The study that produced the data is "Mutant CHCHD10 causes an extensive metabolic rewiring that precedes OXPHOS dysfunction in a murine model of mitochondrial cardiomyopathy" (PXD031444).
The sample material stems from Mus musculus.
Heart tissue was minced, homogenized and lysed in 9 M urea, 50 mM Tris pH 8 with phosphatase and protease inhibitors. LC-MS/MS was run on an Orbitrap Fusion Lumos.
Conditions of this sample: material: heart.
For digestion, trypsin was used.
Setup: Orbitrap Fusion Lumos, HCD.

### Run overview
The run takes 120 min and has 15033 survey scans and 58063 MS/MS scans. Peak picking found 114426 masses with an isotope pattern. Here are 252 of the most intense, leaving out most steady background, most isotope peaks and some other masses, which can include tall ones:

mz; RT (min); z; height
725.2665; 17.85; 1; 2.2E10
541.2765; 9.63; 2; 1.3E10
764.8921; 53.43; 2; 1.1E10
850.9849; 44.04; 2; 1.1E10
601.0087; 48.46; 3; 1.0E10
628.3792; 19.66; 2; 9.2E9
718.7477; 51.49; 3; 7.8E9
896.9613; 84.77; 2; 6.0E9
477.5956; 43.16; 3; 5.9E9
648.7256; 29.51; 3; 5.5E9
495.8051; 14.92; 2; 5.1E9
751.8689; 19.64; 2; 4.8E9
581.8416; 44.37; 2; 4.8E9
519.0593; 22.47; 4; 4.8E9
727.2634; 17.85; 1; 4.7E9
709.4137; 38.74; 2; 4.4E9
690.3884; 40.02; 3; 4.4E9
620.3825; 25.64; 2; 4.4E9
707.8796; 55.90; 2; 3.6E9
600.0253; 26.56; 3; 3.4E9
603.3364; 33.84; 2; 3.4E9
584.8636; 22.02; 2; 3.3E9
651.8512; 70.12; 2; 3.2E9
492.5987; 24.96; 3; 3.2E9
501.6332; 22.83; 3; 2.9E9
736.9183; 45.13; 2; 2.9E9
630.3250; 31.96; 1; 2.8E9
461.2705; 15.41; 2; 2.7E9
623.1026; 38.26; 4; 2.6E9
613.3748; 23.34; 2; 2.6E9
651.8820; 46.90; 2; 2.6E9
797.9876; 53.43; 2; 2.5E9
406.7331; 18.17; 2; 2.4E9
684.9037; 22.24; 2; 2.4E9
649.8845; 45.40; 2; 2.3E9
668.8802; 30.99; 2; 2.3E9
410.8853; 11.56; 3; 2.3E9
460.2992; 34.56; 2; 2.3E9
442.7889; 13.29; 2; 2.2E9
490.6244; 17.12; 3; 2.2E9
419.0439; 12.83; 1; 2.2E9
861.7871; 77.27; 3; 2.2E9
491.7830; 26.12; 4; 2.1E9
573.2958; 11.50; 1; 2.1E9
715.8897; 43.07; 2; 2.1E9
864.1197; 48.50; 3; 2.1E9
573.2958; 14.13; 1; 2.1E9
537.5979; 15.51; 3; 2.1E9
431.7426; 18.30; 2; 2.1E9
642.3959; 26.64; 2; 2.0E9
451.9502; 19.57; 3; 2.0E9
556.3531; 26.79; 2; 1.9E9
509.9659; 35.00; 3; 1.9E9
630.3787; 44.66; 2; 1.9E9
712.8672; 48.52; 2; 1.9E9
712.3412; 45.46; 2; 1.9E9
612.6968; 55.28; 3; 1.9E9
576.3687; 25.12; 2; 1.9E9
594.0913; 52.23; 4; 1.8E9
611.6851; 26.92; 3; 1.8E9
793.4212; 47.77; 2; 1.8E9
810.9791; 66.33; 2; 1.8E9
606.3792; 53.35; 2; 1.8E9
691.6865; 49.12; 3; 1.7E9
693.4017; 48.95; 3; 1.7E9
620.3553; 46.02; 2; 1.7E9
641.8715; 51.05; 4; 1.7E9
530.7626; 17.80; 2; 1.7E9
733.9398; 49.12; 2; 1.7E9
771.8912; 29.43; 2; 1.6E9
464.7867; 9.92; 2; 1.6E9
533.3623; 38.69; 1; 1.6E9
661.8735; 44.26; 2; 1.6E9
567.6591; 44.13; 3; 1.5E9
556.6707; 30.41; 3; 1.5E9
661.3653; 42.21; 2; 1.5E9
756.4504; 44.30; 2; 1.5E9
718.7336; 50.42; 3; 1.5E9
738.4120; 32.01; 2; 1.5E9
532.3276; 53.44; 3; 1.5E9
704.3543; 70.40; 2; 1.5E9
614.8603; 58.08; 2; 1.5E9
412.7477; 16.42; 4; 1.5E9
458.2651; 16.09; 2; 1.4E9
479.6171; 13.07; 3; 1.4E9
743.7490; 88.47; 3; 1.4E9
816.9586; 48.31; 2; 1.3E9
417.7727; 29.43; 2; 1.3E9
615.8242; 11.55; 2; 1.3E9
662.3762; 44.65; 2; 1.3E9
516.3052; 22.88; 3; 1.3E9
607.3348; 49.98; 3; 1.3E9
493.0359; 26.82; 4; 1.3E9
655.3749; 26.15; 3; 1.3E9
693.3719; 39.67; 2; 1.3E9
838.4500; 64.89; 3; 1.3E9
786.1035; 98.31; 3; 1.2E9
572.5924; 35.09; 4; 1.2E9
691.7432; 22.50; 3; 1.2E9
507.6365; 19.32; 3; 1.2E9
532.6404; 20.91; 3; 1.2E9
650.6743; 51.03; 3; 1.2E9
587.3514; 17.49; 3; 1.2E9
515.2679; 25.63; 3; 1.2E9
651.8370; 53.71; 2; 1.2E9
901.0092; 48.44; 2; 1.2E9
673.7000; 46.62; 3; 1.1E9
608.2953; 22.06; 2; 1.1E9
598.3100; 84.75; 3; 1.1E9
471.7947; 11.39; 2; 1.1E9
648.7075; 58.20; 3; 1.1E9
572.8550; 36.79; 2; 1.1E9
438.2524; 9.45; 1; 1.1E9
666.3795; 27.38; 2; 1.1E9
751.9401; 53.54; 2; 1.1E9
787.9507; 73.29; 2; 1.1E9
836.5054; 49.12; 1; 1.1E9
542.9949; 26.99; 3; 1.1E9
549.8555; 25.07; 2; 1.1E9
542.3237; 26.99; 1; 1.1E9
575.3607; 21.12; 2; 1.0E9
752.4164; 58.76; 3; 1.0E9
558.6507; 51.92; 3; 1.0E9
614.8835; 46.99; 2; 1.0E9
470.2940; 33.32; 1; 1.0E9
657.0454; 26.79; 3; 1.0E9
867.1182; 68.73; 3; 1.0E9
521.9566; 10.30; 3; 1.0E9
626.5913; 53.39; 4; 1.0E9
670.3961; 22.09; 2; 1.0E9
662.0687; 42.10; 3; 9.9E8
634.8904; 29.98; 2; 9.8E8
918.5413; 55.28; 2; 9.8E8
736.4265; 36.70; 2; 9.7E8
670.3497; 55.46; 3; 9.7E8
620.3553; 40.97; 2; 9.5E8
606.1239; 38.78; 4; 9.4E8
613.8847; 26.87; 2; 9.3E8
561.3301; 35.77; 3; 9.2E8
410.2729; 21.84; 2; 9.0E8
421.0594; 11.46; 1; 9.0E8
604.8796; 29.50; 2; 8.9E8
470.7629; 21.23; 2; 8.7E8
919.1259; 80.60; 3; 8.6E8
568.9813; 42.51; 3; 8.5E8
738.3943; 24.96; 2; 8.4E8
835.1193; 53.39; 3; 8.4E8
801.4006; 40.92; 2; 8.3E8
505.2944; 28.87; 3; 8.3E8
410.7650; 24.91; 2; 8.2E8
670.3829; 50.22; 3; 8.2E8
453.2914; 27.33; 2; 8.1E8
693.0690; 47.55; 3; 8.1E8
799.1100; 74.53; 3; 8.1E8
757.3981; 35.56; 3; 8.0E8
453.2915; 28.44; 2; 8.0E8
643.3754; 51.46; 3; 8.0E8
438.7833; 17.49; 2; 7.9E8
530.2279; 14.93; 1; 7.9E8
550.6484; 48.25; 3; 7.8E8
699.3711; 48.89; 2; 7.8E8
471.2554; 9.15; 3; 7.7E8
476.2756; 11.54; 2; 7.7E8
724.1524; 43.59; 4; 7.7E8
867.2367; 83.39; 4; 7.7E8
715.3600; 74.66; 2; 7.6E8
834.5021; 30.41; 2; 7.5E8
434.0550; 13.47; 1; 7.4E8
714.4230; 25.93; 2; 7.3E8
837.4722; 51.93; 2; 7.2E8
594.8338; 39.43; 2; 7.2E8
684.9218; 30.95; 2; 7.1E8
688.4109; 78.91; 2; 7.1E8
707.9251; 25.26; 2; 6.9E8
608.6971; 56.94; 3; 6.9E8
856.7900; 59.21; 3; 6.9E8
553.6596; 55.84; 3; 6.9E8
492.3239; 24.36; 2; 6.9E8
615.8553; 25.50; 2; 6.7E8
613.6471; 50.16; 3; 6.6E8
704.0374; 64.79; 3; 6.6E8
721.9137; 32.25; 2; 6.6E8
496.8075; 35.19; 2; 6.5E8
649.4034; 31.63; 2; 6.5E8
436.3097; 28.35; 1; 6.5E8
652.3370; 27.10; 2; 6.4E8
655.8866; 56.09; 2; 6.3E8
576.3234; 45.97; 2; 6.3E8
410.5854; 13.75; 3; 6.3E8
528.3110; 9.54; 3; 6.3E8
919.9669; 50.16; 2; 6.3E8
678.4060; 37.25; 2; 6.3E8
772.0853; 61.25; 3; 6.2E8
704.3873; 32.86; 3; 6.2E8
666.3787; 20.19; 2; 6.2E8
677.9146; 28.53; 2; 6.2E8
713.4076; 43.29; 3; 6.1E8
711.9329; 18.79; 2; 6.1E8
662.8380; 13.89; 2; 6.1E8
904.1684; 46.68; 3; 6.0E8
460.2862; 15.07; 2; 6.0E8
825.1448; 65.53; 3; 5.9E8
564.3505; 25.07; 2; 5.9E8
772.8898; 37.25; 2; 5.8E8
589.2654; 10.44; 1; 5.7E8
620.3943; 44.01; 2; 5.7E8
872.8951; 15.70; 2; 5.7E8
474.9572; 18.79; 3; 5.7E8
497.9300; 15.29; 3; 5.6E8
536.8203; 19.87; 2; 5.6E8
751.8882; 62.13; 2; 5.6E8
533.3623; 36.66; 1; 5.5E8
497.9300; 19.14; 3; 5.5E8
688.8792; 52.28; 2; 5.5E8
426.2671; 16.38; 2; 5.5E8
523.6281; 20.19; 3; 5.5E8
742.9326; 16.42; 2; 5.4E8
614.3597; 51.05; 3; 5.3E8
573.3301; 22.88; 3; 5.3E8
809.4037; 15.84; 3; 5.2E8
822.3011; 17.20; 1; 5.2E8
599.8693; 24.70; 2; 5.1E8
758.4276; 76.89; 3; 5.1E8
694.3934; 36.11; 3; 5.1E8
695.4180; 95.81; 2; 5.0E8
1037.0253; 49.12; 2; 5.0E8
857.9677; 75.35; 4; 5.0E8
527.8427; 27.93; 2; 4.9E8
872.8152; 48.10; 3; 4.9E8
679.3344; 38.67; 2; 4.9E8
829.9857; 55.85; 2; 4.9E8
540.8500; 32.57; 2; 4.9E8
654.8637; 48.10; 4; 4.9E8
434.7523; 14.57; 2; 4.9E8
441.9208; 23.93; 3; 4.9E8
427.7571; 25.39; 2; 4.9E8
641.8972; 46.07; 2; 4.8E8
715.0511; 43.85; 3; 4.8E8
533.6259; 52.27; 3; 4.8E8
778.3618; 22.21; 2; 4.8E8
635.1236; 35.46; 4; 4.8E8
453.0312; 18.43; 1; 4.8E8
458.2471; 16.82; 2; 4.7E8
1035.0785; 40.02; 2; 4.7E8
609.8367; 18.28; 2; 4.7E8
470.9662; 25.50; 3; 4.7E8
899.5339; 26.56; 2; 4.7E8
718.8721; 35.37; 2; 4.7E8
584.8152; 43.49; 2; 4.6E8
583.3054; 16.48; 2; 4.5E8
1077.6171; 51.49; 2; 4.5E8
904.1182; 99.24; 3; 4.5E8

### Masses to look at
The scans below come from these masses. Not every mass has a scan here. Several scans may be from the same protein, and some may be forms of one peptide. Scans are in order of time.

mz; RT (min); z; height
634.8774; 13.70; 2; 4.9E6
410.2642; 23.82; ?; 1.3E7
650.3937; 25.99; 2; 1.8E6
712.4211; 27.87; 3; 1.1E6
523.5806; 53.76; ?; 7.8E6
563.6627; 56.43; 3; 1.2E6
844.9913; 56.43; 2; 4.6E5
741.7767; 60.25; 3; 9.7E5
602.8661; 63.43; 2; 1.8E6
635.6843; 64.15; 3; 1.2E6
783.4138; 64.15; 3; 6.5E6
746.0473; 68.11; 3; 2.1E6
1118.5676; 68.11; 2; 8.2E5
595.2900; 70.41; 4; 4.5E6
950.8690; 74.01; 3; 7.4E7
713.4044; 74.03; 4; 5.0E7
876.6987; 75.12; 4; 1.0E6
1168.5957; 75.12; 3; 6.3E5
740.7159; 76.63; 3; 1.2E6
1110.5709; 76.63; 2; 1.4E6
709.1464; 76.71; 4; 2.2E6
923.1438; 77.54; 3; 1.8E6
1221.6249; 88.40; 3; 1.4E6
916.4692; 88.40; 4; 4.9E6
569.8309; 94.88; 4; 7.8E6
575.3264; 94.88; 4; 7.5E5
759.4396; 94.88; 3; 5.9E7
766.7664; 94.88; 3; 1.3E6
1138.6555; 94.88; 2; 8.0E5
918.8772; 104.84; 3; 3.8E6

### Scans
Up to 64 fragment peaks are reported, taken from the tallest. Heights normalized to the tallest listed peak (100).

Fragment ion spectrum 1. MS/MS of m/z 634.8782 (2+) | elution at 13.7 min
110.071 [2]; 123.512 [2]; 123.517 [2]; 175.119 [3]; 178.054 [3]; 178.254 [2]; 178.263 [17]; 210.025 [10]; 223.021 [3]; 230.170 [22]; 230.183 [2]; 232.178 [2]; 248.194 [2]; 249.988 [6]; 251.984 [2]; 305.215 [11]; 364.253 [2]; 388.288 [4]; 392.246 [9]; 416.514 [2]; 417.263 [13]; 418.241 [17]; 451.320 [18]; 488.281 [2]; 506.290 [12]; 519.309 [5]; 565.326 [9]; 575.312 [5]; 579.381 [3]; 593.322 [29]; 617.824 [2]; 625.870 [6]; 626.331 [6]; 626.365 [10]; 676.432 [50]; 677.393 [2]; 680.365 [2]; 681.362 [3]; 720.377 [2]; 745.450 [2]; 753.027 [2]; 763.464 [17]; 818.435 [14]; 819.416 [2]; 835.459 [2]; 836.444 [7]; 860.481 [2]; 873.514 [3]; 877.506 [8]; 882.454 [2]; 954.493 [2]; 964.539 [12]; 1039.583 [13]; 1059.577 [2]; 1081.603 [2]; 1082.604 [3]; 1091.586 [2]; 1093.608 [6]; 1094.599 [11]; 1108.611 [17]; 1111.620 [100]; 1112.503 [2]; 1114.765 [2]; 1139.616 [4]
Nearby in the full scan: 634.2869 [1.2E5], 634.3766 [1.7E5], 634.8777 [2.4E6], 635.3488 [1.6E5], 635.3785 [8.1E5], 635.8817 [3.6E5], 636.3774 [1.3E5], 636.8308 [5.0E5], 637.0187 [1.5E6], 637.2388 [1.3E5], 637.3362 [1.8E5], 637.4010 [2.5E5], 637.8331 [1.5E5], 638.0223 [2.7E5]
Peak annotations: y1 +K[TMTpro] 451.320; y3 +AG 579.381; y4 +P 676.432; y5 +S 763.464; y6 +N 877.506; b1 +[TMTpro]-S 392.246; b2 +N 506.290; b3 +S 593.322; b6 +PAG 818.435; y5-H2O 745.450; y6-NH3 860.481; b2-H2O 488.281; b3-H2O 575.312; a1 364.253; a3 565.326; parent-H2O++ 625.870; parent-NH3++ 626.365; tag ion 305.215
Interpretation: [TMTpro]-SNSPAGK[TMTpro]
Estimated probability: 0.50
Other candidates: [TMTpro]-SNSAPGK[TMTpro] [0.15]; [TMTpro]-SGGPSQK[TMTpro] [0.05]; none of these [0.30]

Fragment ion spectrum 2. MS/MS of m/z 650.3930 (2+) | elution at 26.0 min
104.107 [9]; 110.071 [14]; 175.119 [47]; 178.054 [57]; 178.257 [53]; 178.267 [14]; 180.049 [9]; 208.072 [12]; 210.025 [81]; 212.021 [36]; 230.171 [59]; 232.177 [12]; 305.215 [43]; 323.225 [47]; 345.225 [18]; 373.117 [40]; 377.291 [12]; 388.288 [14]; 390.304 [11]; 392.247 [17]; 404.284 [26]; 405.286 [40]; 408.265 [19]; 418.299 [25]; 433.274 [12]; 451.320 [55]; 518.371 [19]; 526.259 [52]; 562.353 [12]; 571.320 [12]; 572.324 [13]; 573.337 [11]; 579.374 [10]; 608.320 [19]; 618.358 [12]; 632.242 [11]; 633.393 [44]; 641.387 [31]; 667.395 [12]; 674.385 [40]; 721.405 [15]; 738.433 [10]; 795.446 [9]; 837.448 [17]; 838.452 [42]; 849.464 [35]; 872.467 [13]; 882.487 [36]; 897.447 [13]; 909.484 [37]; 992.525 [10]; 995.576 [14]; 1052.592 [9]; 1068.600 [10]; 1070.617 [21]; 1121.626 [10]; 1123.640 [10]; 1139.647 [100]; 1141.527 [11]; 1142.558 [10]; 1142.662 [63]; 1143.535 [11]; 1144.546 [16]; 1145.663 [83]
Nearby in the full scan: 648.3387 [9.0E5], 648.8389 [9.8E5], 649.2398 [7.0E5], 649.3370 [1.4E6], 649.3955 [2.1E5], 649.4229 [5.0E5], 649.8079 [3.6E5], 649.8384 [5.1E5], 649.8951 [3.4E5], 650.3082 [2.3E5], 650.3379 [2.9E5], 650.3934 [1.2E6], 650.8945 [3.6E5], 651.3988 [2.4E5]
Peak annotations: y1 +K[TMTpro] 451.320; y3 +SE 667.395; y4 +A 738.433; y5 +G 795.446; y6 +S 882.487; b1 +[TMTpro]-I 418.299; b3 +SG 562.353; b4 +A 633.393; b6 +SE 849.464; y4-NH3 721.405; a1 390.304; parent-H2O++ 641.387; tag ion 305.215
Interpretation: [TMTpro]-ISGASEK[TMTpro]
Estimated probability: 0.98

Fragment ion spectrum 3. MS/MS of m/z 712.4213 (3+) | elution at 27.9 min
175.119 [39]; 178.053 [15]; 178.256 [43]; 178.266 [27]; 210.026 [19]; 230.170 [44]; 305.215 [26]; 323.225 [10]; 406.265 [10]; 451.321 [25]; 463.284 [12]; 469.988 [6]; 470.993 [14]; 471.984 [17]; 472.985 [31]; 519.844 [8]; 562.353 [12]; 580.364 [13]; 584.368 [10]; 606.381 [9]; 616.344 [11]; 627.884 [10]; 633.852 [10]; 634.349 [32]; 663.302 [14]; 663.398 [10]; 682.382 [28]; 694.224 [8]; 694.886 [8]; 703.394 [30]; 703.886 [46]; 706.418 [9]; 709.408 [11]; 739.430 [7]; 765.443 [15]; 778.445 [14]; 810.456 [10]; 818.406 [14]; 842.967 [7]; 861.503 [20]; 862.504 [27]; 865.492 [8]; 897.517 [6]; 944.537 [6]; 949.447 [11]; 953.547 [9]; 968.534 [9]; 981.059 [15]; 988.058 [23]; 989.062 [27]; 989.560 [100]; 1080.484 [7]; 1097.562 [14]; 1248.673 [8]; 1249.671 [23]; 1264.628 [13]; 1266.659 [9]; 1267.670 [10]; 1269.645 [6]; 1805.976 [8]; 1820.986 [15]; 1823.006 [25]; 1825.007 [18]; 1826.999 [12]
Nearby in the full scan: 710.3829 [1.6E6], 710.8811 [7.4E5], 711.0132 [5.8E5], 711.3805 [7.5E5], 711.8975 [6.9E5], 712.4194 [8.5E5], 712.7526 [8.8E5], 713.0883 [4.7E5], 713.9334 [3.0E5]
Peak annotations: y1 +K[TMTpro] 451.321; y2 +E 580.364; y3 +E 709.408; y4 +T 810.456; y6 +SA 968.534; y7 +E 1097.562; y8++ +K[TMTpro] 765.443; y10++ +TV 865.492; b1 +[TMTpro]-T 406.265; b3 +TV 606.381; b4++ +K[TMTpro] 519.844; b5++ +E 584.368; b6++ +S 627.884; b7++ +A 663.398; b9++ +TE 778.445; b10++ +E 842.967; y2-H2O 562.353; parent-H2O+++ 706.418; tag ion 305.215
Interpretation: [TMTpro]-TTVK[TMTpro]ESATEEK[TMTpro]
Estimated probability: 0.99

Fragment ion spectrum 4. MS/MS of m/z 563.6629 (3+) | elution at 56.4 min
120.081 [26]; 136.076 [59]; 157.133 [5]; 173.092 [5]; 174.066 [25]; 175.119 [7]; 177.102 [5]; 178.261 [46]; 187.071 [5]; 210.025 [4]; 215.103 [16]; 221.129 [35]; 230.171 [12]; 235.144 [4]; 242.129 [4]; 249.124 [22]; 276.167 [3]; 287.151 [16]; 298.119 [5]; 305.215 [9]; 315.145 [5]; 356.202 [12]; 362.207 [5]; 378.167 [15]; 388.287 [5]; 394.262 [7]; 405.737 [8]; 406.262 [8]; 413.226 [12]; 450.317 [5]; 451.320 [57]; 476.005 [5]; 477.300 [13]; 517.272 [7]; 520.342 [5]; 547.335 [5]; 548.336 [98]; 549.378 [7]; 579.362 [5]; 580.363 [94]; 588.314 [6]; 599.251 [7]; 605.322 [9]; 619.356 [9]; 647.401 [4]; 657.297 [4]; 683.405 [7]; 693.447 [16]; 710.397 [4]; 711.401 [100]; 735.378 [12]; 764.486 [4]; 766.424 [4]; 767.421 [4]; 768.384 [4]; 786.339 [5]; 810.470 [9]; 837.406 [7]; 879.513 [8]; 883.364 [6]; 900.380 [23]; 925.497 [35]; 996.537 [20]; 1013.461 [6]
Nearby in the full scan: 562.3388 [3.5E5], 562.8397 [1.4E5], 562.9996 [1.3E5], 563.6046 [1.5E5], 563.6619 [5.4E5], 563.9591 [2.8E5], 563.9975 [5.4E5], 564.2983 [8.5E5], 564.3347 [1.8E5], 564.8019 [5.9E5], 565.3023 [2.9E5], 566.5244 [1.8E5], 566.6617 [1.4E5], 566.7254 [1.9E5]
Peak annotations: y1 +K[TMTpro] 451.320; y2 +E 580.363; y3 +I 693.447; y4 +A 764.486; y5 +N[Deamidated] 879.513; b1 +[TMTpro]-T 406.262; b2 +A 477.300; b3 +A 548.336; b4 +Y 711.401; b5 +V 810.470; b6 +N[Deamidated] 925.497; b7 +A 996.537; a3 520.342; a4 683.405; internal N[Deamidated]A 187.071; internal VN[Deamidated] 215.103; internal YVN[Deamidated] 378.167; Y immonium 136.076; tag ion 305.215
Interpretation: [TMTpro]-TAAYVN[Deamidated]AIEK[TMTpro]
Estimated probability: 0.99

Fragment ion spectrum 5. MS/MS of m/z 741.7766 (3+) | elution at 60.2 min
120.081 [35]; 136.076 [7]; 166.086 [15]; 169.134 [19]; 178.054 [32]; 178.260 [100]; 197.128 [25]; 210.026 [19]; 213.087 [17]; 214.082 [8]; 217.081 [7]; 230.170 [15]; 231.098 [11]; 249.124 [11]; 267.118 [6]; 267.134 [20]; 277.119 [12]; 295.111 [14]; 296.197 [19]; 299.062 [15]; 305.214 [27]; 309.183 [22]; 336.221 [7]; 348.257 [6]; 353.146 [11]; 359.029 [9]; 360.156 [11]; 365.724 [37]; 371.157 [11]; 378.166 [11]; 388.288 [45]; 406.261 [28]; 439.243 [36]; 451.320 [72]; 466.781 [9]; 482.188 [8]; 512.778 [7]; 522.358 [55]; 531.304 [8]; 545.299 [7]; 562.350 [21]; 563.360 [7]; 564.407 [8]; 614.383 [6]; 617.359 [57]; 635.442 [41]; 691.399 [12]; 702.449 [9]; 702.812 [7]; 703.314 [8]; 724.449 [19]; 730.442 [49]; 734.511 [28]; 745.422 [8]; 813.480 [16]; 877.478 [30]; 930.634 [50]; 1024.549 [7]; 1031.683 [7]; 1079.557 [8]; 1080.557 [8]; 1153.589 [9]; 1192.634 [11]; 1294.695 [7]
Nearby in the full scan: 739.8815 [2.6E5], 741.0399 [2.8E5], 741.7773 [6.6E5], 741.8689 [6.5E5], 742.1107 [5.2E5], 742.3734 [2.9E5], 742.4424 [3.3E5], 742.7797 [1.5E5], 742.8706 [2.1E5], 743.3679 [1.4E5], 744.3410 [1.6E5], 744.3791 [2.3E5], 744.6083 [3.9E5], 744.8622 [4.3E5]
Peak annotations: y1 +K[TMTpro] 451.320; y2 +A 522.358; y3 +L 635.442; y4 +V 734.511; y6 +PV 930.634; y7 +T 1031.683; b2 +ES 217.081; b7 1079.557; b8 +L 1192.634; b4-H2O 371.157; internal PVV 296.197; internal EEK[TMTpro] 691.399; tag ion 305.214; b7 M+1 1080.557
Interpretation: ESATEEK[TMTpro]LTPVVLAK[TMTpro]
Estimated probability: 0.99

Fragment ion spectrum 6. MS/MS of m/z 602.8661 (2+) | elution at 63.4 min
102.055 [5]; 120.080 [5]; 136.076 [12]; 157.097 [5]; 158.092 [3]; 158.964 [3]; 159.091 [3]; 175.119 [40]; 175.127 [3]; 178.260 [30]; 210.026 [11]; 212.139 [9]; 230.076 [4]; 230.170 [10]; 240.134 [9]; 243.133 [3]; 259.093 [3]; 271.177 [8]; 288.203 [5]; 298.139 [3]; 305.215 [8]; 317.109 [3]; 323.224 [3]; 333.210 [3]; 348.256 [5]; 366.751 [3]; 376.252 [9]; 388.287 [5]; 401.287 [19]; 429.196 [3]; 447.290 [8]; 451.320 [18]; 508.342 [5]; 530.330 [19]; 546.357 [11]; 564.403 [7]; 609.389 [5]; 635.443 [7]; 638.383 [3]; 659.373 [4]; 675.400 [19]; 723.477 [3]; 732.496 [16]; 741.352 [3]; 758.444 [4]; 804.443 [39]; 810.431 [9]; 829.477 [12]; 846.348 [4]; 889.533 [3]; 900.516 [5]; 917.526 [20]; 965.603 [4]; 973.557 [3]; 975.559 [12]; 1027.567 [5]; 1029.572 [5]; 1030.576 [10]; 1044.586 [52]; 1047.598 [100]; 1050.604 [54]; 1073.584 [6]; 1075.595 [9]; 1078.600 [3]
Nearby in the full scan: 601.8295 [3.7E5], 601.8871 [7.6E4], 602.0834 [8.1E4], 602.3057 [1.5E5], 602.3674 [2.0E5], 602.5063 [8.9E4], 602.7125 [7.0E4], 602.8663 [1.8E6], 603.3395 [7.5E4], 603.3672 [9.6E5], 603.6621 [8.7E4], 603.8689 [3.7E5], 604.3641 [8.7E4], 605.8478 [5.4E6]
Peak annotations: y1 +R 175.119; y2 +L 288.203; y3 +L 401.287; y4 +E 530.330; y5 +E 659.373; y6 +V 758.444; y7 +A 829.477; b1 +[TMTpro]-A 376.252; b2 +A 447.290; b3 +V 546.357; b4 +E 675.400; b5 +E 804.443; b6 +L 917.526; y1-NH3 158.092; y2-NH3 271.177; a1 348.256; a6 889.533; internal AVEE 429.196; E immonium 102.055; tag ion 305.215
Interpretation: [TMTpro]-AAVEELLR
Estimated probability: 0.99

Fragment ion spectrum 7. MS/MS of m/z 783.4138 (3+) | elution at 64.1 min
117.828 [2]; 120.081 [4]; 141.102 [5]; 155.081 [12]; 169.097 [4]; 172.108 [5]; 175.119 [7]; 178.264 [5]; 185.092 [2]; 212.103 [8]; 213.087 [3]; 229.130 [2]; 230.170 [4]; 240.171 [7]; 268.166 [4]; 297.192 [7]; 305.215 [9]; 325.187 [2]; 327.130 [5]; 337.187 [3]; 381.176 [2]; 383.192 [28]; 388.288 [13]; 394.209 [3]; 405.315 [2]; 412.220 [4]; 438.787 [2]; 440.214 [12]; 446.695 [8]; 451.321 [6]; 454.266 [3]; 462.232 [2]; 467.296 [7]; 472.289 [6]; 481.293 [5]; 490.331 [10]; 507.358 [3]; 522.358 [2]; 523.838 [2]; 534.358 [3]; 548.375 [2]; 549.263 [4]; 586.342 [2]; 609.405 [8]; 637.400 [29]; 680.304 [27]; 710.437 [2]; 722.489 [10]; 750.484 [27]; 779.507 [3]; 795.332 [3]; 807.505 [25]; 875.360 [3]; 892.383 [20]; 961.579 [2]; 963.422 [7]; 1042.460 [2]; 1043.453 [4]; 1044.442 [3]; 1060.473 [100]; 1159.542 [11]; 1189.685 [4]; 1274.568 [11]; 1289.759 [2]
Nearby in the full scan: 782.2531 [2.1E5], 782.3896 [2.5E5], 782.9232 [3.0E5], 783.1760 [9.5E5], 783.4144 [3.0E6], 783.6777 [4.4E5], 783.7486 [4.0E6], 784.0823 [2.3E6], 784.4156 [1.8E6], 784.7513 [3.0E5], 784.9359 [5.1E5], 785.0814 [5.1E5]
Peak annotations: y1 +R 175.119; y4 +TGE 462.232; y5 +S 549.263; y6 +M 680.304; y7 +D 795.332; y8 +P 892.383; y8++ 446.695; y9 +A 963.422; y10 +P 1060.473; y11 +V 1159.542; y12 +D 1274.568; b2 +K[TMTpro]G 490.331; b3 +F 637.400; b4 +I 750.484; b5 +G 807.505; b7 +PG 961.579; b7++ 481.293; b9 +ID 1189.685; y8-NH3 875.360; y10-H2O 1042.460; y10-NH3 1043.453; b7-H2O++ 472.289; b9-H2O++ 586.342; a1 405.315; a3 609.405; a4 722.489; a5 779.507; internal PA-CO 141.102; internal GP 155.081; internal PA 169.097; internal PD-CO 185.092; internal GPG 212.103; internal PD 213.087; internal IGP 268.166; internal IGPG 325.187; internal PAPD 381.176; internal PGID 383.192; F immonium 120.081; tag ion 305.215
Interpretation: K[TMTpro]GFIGPGIDVPAPDMSTGER
Estimated probability: 0.98

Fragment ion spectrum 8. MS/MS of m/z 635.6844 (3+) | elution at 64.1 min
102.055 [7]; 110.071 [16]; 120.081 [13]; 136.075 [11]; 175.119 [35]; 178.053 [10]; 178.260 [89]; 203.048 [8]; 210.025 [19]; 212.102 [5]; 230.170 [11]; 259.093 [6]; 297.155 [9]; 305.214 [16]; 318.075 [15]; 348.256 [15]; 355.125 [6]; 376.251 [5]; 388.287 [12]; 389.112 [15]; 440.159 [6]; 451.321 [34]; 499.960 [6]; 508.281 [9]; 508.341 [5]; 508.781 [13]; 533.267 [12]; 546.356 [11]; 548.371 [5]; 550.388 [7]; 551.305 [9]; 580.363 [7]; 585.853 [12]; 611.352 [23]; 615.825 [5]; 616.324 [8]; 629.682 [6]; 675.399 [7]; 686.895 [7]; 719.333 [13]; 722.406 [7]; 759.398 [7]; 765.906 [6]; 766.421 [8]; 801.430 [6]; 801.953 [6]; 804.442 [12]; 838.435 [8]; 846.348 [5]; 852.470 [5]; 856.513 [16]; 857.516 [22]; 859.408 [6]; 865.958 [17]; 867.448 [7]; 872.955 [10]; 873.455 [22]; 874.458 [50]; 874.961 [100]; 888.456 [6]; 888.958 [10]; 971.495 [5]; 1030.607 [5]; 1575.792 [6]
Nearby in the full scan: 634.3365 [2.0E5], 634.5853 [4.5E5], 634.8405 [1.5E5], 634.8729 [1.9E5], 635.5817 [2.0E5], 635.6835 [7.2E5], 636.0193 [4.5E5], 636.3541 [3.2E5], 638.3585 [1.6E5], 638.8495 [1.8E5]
Compared with scan 6, the neutral mass is about 700.31 Da heavier. Shared peaks include scan 6's b1, b3, b4, b5 and y1.
Peak annotations: y1 +R 175.119; y5 533.267; y7 +GE 719.333; y10++ +LLR 551.305; y11++ +E 615.825; b1 +[TMTpro]-A 376.251; b3 +AV 546.356; b4 +E 675.399; b5 +E 804.442; b7 +LL 1030.607; b10++ +RGE 686.895; b11++ +A 722.406; b14++ +SAE 865.958; y9-NH3 971.495; a1 348.256; parent-H2O+++ 629.682; E immonium 102.055; tag ion 305.214; y11++ M+1 616.324
Interpretation: [TMTpro]-AAVEELLRGEASAER
Estimated probability: 0.99

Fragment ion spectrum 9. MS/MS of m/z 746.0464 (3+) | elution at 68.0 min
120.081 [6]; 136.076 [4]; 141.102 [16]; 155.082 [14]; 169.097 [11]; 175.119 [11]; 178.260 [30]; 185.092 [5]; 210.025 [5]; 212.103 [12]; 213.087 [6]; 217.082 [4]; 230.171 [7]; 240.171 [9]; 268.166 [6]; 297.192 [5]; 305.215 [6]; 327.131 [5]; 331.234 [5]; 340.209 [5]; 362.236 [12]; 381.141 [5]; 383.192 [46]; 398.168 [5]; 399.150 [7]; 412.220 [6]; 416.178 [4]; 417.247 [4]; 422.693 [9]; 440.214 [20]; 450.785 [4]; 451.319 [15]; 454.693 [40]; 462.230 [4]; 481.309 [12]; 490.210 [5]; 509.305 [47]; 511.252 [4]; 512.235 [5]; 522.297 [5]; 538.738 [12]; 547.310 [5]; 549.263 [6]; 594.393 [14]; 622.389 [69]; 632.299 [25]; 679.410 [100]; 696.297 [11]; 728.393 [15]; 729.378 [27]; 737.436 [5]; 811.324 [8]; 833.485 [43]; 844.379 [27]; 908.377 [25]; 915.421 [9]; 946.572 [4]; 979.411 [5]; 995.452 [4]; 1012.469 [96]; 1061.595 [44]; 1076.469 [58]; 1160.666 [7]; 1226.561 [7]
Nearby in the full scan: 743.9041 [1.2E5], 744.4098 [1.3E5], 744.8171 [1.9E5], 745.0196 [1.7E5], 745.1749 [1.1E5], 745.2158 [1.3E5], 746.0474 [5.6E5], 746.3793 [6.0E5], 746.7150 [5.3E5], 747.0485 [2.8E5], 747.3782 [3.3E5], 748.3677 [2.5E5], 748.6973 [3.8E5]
Relative to scan 7, the neutral mass is about 112.10 Da lighter. Recurring here: that scan's y1, y4 and y5.
Peak annotations: y1 +R 175.119; y4 +TGE 462.230; y5 +S 549.263; y6 +M[Oxidation] 696.297; y7 +D 811.324; y8 +P 908.377; y8++ 454.693; y9 +A 979.411; y9++ 490.210; y10 +P 1076.469; y10++ 538.738; b1 +[TMTpro]-G 362.236; b2 +F 509.305; b3 +I 622.389; b4 +G 679.410; b6 +PG 833.485; b7 +I 946.572; b8 +D 1061.595; b9 +V 1160.666; y6-CH4SO 632.299; y8-CH4SO 844.379; y8-CH4SO++ 422.693; y9-CH4SO 915.421; y10-CH4SO 1012.469; y12-CH4SO 1226.561; a2 481.309; a3 594.393; internal PA-CO 141.102; internal GP 155.082; internal PA 169.097; internal PD-CO 185.092; internal GPG 212.103; internal PD 213.087; internal IGP 268.166; internal PGID 383.192; F immonium 120.081; tag ion 305.215
Interpretation: [TMTpro]-GFIGPGIDVPAPDM[Oxidation]STGER
Estimated probability: 0.99

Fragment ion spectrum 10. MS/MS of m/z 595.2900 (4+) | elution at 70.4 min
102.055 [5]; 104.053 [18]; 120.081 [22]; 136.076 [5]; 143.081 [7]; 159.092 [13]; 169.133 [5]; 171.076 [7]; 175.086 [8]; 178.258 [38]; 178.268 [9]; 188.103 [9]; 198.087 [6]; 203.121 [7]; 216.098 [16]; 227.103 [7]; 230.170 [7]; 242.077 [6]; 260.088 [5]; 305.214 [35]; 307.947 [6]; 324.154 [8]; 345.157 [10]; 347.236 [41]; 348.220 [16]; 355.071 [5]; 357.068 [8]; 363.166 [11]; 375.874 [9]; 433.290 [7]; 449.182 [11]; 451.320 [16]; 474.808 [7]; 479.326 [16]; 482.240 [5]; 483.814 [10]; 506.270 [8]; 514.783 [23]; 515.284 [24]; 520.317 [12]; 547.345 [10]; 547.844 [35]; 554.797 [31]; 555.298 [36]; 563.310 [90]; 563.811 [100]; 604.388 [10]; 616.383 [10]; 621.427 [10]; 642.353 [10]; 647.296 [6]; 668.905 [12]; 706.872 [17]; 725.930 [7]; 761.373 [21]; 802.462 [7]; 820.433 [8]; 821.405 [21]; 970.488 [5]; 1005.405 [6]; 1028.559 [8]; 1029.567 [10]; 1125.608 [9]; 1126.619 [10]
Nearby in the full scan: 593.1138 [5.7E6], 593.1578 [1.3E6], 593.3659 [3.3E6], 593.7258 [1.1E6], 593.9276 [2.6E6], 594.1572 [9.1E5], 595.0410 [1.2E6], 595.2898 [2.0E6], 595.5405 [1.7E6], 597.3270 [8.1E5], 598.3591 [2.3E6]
Peak annotations: -
Interpretation: no peptide assigned

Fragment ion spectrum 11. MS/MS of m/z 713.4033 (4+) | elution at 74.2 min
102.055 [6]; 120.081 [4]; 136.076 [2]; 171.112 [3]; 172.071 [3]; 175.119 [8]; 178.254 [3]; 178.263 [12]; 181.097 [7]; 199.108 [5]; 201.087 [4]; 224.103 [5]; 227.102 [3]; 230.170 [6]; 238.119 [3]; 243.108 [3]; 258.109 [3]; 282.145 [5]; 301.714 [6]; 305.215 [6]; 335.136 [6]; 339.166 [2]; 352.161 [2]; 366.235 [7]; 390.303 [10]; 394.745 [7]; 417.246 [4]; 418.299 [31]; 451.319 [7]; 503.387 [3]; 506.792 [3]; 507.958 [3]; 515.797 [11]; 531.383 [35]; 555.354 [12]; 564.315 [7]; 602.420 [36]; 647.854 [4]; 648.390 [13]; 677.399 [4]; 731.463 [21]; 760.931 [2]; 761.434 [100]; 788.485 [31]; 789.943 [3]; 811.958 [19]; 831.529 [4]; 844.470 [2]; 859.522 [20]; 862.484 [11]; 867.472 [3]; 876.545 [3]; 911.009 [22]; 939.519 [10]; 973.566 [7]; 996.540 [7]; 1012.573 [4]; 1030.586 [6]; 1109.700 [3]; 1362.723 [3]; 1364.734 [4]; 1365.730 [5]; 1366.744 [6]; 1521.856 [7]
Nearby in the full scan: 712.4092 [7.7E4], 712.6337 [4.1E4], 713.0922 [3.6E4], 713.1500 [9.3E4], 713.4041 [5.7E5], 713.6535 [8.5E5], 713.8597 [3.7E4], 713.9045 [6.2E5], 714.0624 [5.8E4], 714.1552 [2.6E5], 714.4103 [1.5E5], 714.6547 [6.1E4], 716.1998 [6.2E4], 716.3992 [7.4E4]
Peak annotations: y1 +R 175.119; y3 +LE 417.246; y4 +F 564.315; y5 +I 677.399; y6 +K[TMTpro] 1109.700; y6++ 555.354; y8++ +AD 648.390; y10 +PE 1521.856; y10++ 761.434; y10+++ 507.958; y11++ +T 811.958; y12++ +T 862.484; y13++ +P 911.009; y14++ +G 939.519; y15++ +N 996.540; b1 +[TMTpro]-I 418.299; b2 +I 531.383; b3 +A 602.420; b4 +E 731.463; b5 +G 788.485; b6 +A 859.522; b7 +N 973.566; b8 +G 1030.586; b8-H2O 1012.573; a1 390.303; a2 503.387; a6 831.529; internal PT-CO 171.112; internal NG 172.071; internal PT-H2O 181.097; internal PT 199.108; internal AE 201.087; internal PE 227.102; internal GAN 243.108; internal AEG 258.109; E immonium 102.055; F immonium 120.081; tag ion 305.215
Interpretation: [TMTpro]-IIAEGANGPTTPEADK[TMTpro]IFLER
Estimated probability: 0.99

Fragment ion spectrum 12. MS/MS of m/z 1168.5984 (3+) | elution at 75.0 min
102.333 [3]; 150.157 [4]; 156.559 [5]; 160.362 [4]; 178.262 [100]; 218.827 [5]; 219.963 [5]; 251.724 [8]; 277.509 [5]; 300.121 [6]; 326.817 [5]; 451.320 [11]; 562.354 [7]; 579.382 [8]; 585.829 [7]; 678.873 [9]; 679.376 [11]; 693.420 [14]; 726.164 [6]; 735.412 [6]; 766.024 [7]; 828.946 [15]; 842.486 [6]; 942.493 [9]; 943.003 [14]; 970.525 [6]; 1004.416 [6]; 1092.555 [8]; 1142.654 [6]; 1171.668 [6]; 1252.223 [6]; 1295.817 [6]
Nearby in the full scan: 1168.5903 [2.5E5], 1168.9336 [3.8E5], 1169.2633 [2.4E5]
Peak annotations: y1 +K[TMTpro] 451.320; y2 +Q 579.382; y3 +N 693.420; y5 +NY 970.525; b8++ 585.829; b9++ +W 678.873; b10++ +I 735.412; b14++ 942.493; y2-NH3 562.354; internal DPS 300.121; b9++ M+1 679.376; b14++ M+1 943.003
Interpretation: [TMTpro]-QRPGQGLEWIGEIDPSDSYTNYNQK[TMTpro]
Estimated probability: 0.90

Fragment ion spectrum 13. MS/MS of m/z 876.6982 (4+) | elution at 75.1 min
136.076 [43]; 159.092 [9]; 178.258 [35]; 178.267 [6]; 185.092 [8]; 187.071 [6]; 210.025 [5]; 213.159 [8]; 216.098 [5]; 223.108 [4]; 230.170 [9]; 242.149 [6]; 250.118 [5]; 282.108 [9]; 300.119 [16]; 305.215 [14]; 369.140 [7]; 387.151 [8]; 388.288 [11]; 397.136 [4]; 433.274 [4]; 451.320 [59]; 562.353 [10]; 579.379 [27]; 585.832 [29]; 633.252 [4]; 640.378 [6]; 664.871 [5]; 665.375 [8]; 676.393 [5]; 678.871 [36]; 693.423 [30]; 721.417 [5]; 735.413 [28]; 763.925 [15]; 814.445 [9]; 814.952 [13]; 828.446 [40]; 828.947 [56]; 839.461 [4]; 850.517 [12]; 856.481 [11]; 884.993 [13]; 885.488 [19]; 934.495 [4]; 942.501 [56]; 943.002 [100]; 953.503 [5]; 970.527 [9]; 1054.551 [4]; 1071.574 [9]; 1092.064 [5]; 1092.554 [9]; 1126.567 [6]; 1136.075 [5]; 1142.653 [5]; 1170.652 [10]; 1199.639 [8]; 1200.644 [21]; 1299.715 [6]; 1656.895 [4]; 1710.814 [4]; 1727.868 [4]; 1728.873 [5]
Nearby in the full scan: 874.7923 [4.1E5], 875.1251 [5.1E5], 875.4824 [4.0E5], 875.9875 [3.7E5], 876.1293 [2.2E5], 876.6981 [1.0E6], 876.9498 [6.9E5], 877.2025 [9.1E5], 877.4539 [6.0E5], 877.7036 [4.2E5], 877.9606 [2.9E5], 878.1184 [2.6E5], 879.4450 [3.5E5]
The same neutral mass as scan 12, in a different charge state and at about the same time. Recurring here: that scan's b8++, b9++, b10++, b14++, y1, y2, y3 and y5.
Peak annotations: y1 +K[TMTpro] 451.320; y2 +Q 579.379; y3 +N 693.423; y4 +Y 856.481; y5 +N 970.527; y6 +T 1071.574; b1 +[TMTpro]-Q 433.274; b8 1170.652; b8++ 585.832; b9++ +W 678.871; b10++ +I 735.413; b11++ +G 763.925; b12++ +E 828.446; b13++ +I 884.993; b14++ +D 942.501; b17++ +PSD 1092.064; y2-NH3 562.353; y3-NH3 676.393; y4-NH3 839.461; y5-NH3 953.503; y6-NH3 1054.551; b18-H2O++ 1126.567; internal PS 185.092; internal GE 187.071; internal TN 216.098; internal DPS-H2O 282.108; internal DPS 300.119; internal PSDS 387.151; Y immonium 136.076; W immonium 159.092; tag ion 305.215; b12++ M+1 828.947; b13++ M+1 885.488; b14++ M+1 943.002
Interpretation: [TMTpro]-QRPGQGLEWIGEIDPSDSYTNYNQK[TMTpro]
Estimated probability: 0.99

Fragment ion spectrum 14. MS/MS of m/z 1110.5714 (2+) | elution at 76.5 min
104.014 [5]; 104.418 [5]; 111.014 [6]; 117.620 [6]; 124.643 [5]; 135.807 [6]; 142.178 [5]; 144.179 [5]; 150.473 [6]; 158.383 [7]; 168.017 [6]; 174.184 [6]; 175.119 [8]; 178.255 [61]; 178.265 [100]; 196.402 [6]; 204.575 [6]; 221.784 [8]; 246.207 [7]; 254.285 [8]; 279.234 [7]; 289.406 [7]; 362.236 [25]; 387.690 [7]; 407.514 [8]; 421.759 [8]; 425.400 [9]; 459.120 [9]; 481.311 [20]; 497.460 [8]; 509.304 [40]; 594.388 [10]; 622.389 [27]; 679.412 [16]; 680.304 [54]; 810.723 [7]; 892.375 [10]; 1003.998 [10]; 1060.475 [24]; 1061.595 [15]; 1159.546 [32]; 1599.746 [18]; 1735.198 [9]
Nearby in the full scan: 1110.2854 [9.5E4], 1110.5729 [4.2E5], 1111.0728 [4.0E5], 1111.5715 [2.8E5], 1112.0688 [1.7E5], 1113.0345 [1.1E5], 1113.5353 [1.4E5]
Compared with scan 9, this peptide measures about 15.99 Da lighter. The peaks in common include that scan's b1, b2, b3, b4, b8 and y1. Moved by the same mass: that scan's y6 to 680.304, y8 to 892.375, y10 to 1060.475.
Peak annotations: y1 +R 175.119; y6 680.304; y8 +PD 892.375; y10 +PA 1060.475; y11 +V 1159.546; b1 +[TMTpro]-G 362.236; b2 +F 509.304; b3 +I 622.389; b4 +G 679.412; b8 1061.595; a2 481.311; a3 594.388
Interpretation: [TMTpro]-GFIGPGIDVPAPDMSTGER
Estimated probability: 0.99

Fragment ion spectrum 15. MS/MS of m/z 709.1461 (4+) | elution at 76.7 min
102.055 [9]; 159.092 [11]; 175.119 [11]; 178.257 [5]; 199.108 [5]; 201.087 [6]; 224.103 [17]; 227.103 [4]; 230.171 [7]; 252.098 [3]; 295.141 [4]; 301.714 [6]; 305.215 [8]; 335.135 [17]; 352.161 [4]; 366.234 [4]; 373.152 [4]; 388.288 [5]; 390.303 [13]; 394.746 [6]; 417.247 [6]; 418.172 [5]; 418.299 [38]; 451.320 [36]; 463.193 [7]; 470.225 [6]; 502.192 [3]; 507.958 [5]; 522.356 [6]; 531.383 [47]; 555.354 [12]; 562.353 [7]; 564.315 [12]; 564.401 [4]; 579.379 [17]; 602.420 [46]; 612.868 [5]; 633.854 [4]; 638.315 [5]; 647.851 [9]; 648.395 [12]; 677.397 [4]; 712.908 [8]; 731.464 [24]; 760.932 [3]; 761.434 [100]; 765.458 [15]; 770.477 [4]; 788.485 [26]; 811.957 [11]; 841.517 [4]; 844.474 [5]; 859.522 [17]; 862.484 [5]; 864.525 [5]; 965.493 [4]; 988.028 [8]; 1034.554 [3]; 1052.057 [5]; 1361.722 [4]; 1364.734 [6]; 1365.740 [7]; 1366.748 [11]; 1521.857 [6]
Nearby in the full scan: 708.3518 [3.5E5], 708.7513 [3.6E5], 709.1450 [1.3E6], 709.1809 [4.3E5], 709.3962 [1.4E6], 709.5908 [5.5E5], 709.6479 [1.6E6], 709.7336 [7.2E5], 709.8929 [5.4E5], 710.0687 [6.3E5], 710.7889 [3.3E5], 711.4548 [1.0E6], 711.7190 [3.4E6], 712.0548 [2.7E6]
Against scan 11, the neutral mass is about 17.03 Da lighter. The peaks in common include that scan's y4, y5, y6++, y10, y10++, y10+++, y11++ and y12++. Shifted by that mass, divided by the ion's charge: that scan's y15++ to 988.028.
Peak annotations: y1 +R 175.119; y3 +LE 417.247; y4 +F 564.315; y5 +I 677.397; y6++ +K[TMTpro] 555.354; y7++ +D 612.868; y9++ +EA 712.908; y10 +P 1521.857; y10++ 761.434; y10+++ 507.958; y11++ +T 811.957; y12++ +T 862.484; y15++ +N[Ammonia-loss]GP 988.028; y17++ +GA 1052.057; b1 +[TMTpro]-I 418.299; b2 +I 531.383; b3 +A 602.420; b4 +E 731.464; b5 +G 788.485; b6 +A 859.522; b5-H2O 770.477; b6-H2O 841.517; a1 390.303; internal PT 199.108; internal AE 201.087; internal PE 227.103; internal N[Ammonia-loss]GP 252.098; E immonium 102.055; tag ion 305.215
Interpretation: [TMTpro]-IIAEGAN[Ammonia-loss]GPTTPEADK[TMTpro]IFLER
Estimated probability: 0.70
Other candidates: none of these [0.30]

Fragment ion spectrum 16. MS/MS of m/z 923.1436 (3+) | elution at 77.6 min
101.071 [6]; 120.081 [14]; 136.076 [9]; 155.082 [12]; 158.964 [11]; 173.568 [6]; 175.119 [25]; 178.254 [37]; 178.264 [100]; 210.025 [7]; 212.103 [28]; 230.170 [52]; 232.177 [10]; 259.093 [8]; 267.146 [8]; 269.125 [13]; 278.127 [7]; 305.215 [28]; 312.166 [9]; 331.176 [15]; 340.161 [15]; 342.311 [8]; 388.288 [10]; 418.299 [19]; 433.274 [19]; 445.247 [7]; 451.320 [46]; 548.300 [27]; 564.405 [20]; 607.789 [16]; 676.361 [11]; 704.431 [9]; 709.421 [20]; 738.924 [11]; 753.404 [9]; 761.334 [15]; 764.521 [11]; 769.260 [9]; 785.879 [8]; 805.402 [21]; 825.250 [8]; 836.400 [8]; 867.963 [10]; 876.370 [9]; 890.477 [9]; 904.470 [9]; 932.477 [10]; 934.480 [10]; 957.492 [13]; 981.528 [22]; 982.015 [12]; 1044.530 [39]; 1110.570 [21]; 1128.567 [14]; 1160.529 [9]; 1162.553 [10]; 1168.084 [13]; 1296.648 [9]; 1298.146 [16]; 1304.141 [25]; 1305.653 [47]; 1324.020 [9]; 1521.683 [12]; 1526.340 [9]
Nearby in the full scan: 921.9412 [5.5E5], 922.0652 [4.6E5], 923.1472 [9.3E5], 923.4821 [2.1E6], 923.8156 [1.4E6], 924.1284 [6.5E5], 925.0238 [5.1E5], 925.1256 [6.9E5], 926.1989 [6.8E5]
Peak annotations: y1 +R 175.119; y7 753.404; y9 +GF 957.492; y10 +S 1044.530; y11++ +K[TMTpro] 738.924; y13++ +EE 867.963; y14++ +E 932.477; y15++ +V 982.015; y17++ +QE 1110.570; y18++ +D 1168.084; b1 +[TMTpro]-Q 433.274; b2 +D 548.300; b3 +Q 676.361; b4 +E 805.402; b5 +V 904.470; b7 +EE 1162.553; b11++ 934.480; Q immonium 101.071; F immonium 120.081; tag ion 305.215
Interpretation: [TMTpro]-QDQEVEEEK[TMTpro]SGFFAAAFAR
Estimated probability: 0.99

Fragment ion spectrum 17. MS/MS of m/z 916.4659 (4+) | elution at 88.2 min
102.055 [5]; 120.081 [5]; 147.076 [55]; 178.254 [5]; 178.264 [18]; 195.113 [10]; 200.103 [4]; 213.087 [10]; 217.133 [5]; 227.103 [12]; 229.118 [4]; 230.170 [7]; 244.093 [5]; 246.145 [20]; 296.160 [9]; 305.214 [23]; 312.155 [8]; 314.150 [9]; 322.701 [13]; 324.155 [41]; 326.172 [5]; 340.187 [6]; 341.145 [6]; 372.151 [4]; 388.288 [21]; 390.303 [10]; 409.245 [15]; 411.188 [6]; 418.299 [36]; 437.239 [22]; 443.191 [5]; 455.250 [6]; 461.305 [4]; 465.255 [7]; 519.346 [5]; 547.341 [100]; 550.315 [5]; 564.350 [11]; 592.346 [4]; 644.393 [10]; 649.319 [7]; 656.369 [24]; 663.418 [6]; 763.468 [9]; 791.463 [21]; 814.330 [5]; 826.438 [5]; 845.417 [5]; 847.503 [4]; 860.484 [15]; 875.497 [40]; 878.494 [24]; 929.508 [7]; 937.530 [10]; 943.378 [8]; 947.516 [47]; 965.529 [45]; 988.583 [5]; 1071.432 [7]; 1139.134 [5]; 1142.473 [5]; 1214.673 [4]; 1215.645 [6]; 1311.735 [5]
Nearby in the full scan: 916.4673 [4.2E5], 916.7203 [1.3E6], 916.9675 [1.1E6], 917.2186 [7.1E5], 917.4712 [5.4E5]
Peak annotations: y1 +Q 147.076; y2 +V 246.145; b1 +[TMTpro]-I 418.299; b2 +E 547.341; b3 +P 644.393; b4 +F 791.463; b5 +S 878.494; b6 +S 965.529; y2-NH3 229.118; b5-H2O 860.484; b6-H2O 947.516; a1 390.303; a2 519.346; a4 763.468; a6 937.530; internal PP 195.113; internal QA 200.103; internal PD 213.087; internal EP 227.103; internal QD 244.093; internal PDV 312.155; internal PPE 324.155; internal LPD 326.172; internal PEL 340.187; internal PQD 341.145; internal NEQ 372.151; internal SPPE 411.188; internal PPEL 437.239; internal ANEQ 443.191; internal MK[TMTpro] 564.350; internal PPELPD 649.319; internal VMK[TMTpro] 663.418; internal PDVMK[TMTpro] 875.497; E immonium 102.055; F immonium 120.081; tag ion 305.214
Interpretation: [TMTpro]-IEPFSSPPELPDVMK[TMTpro]PQDSGGSANEQAVQ
Estimated probability: 0.90

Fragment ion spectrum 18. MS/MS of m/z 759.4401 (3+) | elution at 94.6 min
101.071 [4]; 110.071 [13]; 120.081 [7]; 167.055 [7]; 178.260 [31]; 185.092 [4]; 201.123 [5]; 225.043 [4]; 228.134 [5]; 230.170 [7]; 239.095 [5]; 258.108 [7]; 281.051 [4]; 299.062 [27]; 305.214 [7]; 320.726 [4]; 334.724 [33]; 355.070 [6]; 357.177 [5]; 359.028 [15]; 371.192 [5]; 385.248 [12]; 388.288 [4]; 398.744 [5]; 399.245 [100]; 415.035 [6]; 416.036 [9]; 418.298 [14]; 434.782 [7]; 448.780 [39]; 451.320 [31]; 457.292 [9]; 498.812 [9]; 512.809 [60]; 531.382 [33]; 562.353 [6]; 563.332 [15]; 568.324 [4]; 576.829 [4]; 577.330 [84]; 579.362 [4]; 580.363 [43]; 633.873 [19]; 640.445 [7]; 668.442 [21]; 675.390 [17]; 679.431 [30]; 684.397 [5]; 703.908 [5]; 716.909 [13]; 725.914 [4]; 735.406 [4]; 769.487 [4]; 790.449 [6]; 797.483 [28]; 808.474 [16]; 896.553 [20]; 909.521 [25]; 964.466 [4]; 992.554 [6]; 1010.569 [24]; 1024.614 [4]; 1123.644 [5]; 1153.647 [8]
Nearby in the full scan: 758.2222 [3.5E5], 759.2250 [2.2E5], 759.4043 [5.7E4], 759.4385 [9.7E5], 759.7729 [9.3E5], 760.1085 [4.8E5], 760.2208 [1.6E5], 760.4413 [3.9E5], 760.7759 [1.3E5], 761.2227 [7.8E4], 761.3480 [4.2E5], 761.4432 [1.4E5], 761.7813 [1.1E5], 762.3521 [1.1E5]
Peak annotations: y1 +K[TMTpro] 451.320; y2 +E 580.363; y3 +V 679.431; y4 +E 808.474; y5 +T 909.521; y6 +T 1010.569; y7 +L 1123.644; b1 +[TMTpro]-L 418.298; b2 +L 531.382; b3 +H 668.442; b3++ 334.724; b4 +E 797.483; b4++ 399.245; b5 +V 896.553; b5++ 448.780; b6 +Q 1024.614; b6++ 512.809; b7 +E 1153.647; b7++ 577.330; b8++ +L 633.873; b9++ +T 684.397; y2-H2O 562.353; y2-NH3 563.332; y6-H2O 992.554; b7-H2O++ 568.324; b9-H2O++ 675.390; b10-H2O++ 725.914; a3 640.445; a4 769.487; internal VQ 228.134; internal QE 258.108; internal EVQ 357.177; internal QEL 371.192; Q immonium 101.071; H immonium 110.071; tag ion 305.214
Interpretation: [TMTpro]-LLHEVQELTTEVEK[TMTpro]
Estimated probability: 0.99

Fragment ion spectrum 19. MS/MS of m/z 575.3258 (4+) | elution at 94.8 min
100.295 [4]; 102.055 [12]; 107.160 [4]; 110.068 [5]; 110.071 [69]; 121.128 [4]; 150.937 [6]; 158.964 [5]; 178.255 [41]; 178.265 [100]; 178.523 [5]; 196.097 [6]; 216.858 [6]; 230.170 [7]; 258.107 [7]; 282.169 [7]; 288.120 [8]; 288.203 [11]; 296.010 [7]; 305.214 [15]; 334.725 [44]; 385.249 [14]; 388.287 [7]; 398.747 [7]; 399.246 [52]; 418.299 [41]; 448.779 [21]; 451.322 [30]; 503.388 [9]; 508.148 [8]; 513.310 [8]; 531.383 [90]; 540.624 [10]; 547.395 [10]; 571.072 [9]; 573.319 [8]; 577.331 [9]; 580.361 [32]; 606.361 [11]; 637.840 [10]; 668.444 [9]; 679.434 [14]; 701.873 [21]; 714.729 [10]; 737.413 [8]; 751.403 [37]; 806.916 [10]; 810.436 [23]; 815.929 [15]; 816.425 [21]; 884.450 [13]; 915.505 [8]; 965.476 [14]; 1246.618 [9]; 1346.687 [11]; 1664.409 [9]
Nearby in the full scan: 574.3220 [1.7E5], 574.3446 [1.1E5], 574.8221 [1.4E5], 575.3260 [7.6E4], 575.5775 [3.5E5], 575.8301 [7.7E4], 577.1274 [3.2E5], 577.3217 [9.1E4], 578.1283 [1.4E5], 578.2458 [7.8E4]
Against scan 18, this peptide measures about 21.98 Da heavier. Shared peaks include scan 18's b3, b3++, b4++, b5++, b7++, y1, y2 and y3.
Peak annotations: y1 +K[TMTpro] 451.322; y2 +E 580.361; y3 +V 679.434; y7++ 573.319; y8++ +E 637.840; y9++ +Q 701.873; y10++ +V 751.403; y11++ +E 815.929; y12++ +H 884.450; b1 +[TMTpro]-L 418.299; b2 +L 531.383; b3 +H 668.444; b3++ 334.725; b4++ +E 399.246; b5++ +V 448.779; b7++ +QE 577.331; b11++ 810.436; y2-NH3++ 282.169; y11-H2O++ 806.916; a2 503.388; parent-NH3++++ 571.072; internal QE 258.107; E immonium 102.055; H immonium 110.071; tag ion 305.214; y11++ M+1 816.425
Interpretation: [TMTpro]-LLHEVQELTTEVEK[TMTpro] + a sodium ion in place of a proton (+21.982 Da) (site open)
Estimated probability: 0.90

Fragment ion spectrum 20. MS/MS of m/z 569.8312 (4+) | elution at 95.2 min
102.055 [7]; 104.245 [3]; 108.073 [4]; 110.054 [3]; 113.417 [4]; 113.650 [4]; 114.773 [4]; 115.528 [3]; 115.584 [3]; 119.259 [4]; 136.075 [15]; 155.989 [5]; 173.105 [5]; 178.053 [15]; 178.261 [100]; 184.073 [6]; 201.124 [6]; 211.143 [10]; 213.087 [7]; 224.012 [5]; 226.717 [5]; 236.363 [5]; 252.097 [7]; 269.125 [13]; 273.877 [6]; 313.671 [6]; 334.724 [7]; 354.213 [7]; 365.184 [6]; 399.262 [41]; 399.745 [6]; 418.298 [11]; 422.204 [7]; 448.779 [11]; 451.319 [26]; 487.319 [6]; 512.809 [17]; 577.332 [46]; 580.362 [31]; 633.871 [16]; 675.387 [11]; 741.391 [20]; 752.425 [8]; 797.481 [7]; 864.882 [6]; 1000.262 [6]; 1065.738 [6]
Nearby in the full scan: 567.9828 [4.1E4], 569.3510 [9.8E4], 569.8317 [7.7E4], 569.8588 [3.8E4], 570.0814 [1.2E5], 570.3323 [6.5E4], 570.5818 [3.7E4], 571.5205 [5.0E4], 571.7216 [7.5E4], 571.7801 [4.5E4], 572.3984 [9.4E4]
The same neutral mass as scan 18, in a different charge state. Shared peaks include scan 18's b3++, b4, b5++, b6++, b7++, b8++, y1 and y2.
Peak annotations: y1 +K[TMTpro] 451.319; y2 +E 580.362; b1 +[TMTpro]-L 418.298; b3++ +LH 334.724; b4 +E 797.481; b5++ +V 448.779; b6++ +Q 512.809; b7++ +E 577.332; b8++ +L 633.871; b9-H2O++ 675.387; E immonium 102.055
Interpretation: [TMTpro]-LLHEVQELTTEVEK[TMTpro]
Estimated probability: 0.99

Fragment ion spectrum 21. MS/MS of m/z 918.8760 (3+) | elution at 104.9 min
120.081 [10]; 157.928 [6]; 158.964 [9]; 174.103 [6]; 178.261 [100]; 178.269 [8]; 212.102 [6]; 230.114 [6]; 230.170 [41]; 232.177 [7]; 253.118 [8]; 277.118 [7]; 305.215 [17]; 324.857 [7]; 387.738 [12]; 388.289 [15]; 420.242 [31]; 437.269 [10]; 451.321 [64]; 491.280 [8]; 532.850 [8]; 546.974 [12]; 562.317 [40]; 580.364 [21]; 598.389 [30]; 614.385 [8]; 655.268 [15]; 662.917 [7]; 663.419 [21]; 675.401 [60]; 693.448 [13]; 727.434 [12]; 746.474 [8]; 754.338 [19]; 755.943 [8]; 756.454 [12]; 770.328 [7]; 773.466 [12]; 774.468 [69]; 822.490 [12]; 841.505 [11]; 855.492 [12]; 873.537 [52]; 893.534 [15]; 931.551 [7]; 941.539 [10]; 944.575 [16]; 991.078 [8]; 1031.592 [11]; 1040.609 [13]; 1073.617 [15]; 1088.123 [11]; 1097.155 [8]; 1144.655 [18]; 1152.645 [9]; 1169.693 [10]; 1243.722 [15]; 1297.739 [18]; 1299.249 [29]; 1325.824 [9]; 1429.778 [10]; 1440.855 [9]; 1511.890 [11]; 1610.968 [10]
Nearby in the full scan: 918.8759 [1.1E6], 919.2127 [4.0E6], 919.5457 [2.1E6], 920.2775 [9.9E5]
Peak annotations: y1 +K[TMTpro] 451.321; y2 +E 580.364; y3 +L 693.448; y4 +E 822.490; y5 +A 893.534; y6 +K[TMTpro] 1325.824; y6++ 663.419; y7 +D 1440.855; y8 +A 1511.890; y8++ 756.454; y9 +V 1610.968; y10++ +A 841.505; y12++ +AE 941.539; y13++ +V 991.078; y14++ +V 1040.609; y15++ +L 1097.155; b1 +[TMTpro]-D 420.242; b2 +A 491.280; b3 +A 562.317; b4 +L 675.401; b5 +V 774.468; b6 +V 873.537; b7 +A 944.575; b8 +E 1073.617; b9 +A 1144.655; b10 +V 1243.722; b12 +AD 1429.778; b13++ +K[TMTpro] 931.551; b15++ +AE 1031.592; b16++ +L 1088.123; b17++ +E 1152.645; a5 746.474; tag ion 305.215
Interpretation: [TMTpro]-DAALVVAEAVADK[TMTpro]AELEK[TMTpro]
Estimated probability: 0.99

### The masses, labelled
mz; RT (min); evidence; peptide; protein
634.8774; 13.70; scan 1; [TMTpro]-SNSPAGK[TMTpro] (uncertain); -
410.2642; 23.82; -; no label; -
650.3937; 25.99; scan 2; [TMTpro]-ISGASEK[TMTpro]; Glud1
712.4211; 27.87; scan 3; [TMTpro]-TTVK[TMTpro]ESATEEK[TMTpro]; Dctn2
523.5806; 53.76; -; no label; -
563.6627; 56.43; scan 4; [TMTpro]-TAAYVN[Deamidated]AIEK[TMTpro]; Glud1
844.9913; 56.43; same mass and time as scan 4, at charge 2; [TMTpro]-TAAYVN[Deamidated]AIEK[TMTpro]; Glud1
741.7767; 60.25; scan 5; ESATEEK[TMTpro]LTPVVLAK[TMTpro]; Dctn2
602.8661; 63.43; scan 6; [TMTpro]-AAVEELLR; Tbcc
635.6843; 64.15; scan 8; [TMTpro]-AAVEELLRGEASAER; Tbcc
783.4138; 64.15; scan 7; K[TMTpro]GFIGPGIDVPAPDMSTGER; Glud1
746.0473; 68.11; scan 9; [TMTpro]-GFIGPGIDVPAPDM[Oxidation]STGER; Glud1
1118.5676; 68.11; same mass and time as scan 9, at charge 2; [TMTpro]-GFIGPGIDVPAPDM[Oxidation]STGER; Glud1
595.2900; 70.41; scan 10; no label; -
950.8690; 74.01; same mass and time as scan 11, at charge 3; [TMTpro]-IIAEGANGPTTPEADK[TMTpro]IFLER; Glud1
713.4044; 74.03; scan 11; [TMTpro]-IIAEGANGPTTPEADK[TMTpro]IFLER; Glud1
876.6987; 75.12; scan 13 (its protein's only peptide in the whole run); [TMTpro]-QRPGQGLEWIGEIDPSDSYTNYNQK[TMTpro]; V303-D-J-C mu (rests on one peptide)
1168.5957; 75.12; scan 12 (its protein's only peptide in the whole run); [TMTpro]-QRPGQGLEWIGEIDPSDSYTNYNQK[TMTpro]; V303-D-J-C mu (rests on one peptide)
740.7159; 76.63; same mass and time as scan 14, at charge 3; [TMTpro]-GFIGPGIDVPAPDMSTGER; Glud1
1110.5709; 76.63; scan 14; [TMTpro]-GFIGPGIDVPAPDMSTGER; Glud1
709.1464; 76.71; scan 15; [TMTpro]-IIAEGAN[Ammonia-loss]GPTTPEADK[TMTpro]IFLER (uncertain); Glud1, if the peptide is right
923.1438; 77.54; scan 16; [TMTpro]-QDQEVEEEK[TMTpro]SGFFAAAFAR; Tbcc
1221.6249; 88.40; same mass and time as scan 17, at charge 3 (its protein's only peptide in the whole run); [TMTpro]-IEPFSSPPELPDVMK[TMTpro]PQDSGGSANEQAVQ; Elob (rests on one peptide)
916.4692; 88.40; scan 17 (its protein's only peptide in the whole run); [TMTpro]-IEPFSSPPELPDVMK[TMTpro]PQDSGGSANEQAVQ; Elob (rests on one peptide)
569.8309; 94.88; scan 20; [TMTpro]-LLHEVQELTTEVEK[TMTpro]; Dctn2
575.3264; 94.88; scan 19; [TMTpro]-LLHEVQELTTEVEK[TMTpro], carrying a sodium ion in place of a proton (+21.982 Da) at an undetermined site; Dctn2
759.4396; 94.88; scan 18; [TMTpro]-LLHEVQELTTEVEK[TMTpro]; Dctn2
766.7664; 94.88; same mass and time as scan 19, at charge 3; [TMTpro]-LLHEVQELTTEVEK[TMTpro] with a sodium ion in place of a proton (+21.982 Da); the site is not settled; Dctn2
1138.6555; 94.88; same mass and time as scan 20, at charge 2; [TMTpro]-LLHEVQELTTEVEK[TMTpro]; Dctn2
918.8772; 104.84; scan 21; [TMTpro]-DAALVVAEAVADK[TMTpro]AELEK[TMTpro]; Rangap1

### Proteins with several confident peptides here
- Scans 2, 4, 7, 9, 11 and 14: 5 peptides of Glutamate dehydrogenase 1, mitochondrial (Glud1, P26443). These scans cover residues 212-231, 400-420, 497-503 and 536-545 of its 558 residues. Scan 15 may belong here too.
- Scans 3, 5, 18, 19 and 20: 3 peptides of Dynactin subunit 2 (Dctn2, Q99KJ8). These scans cover residues 106-119 and 122-140 of its 402 residues.
- Scans 6, 8 and 16: 3 peptides of Tubulin-specific chaperone C (Tbcc, Q8VCN9). These scans cover residues 47-65 and 68-82 of its 341 residues.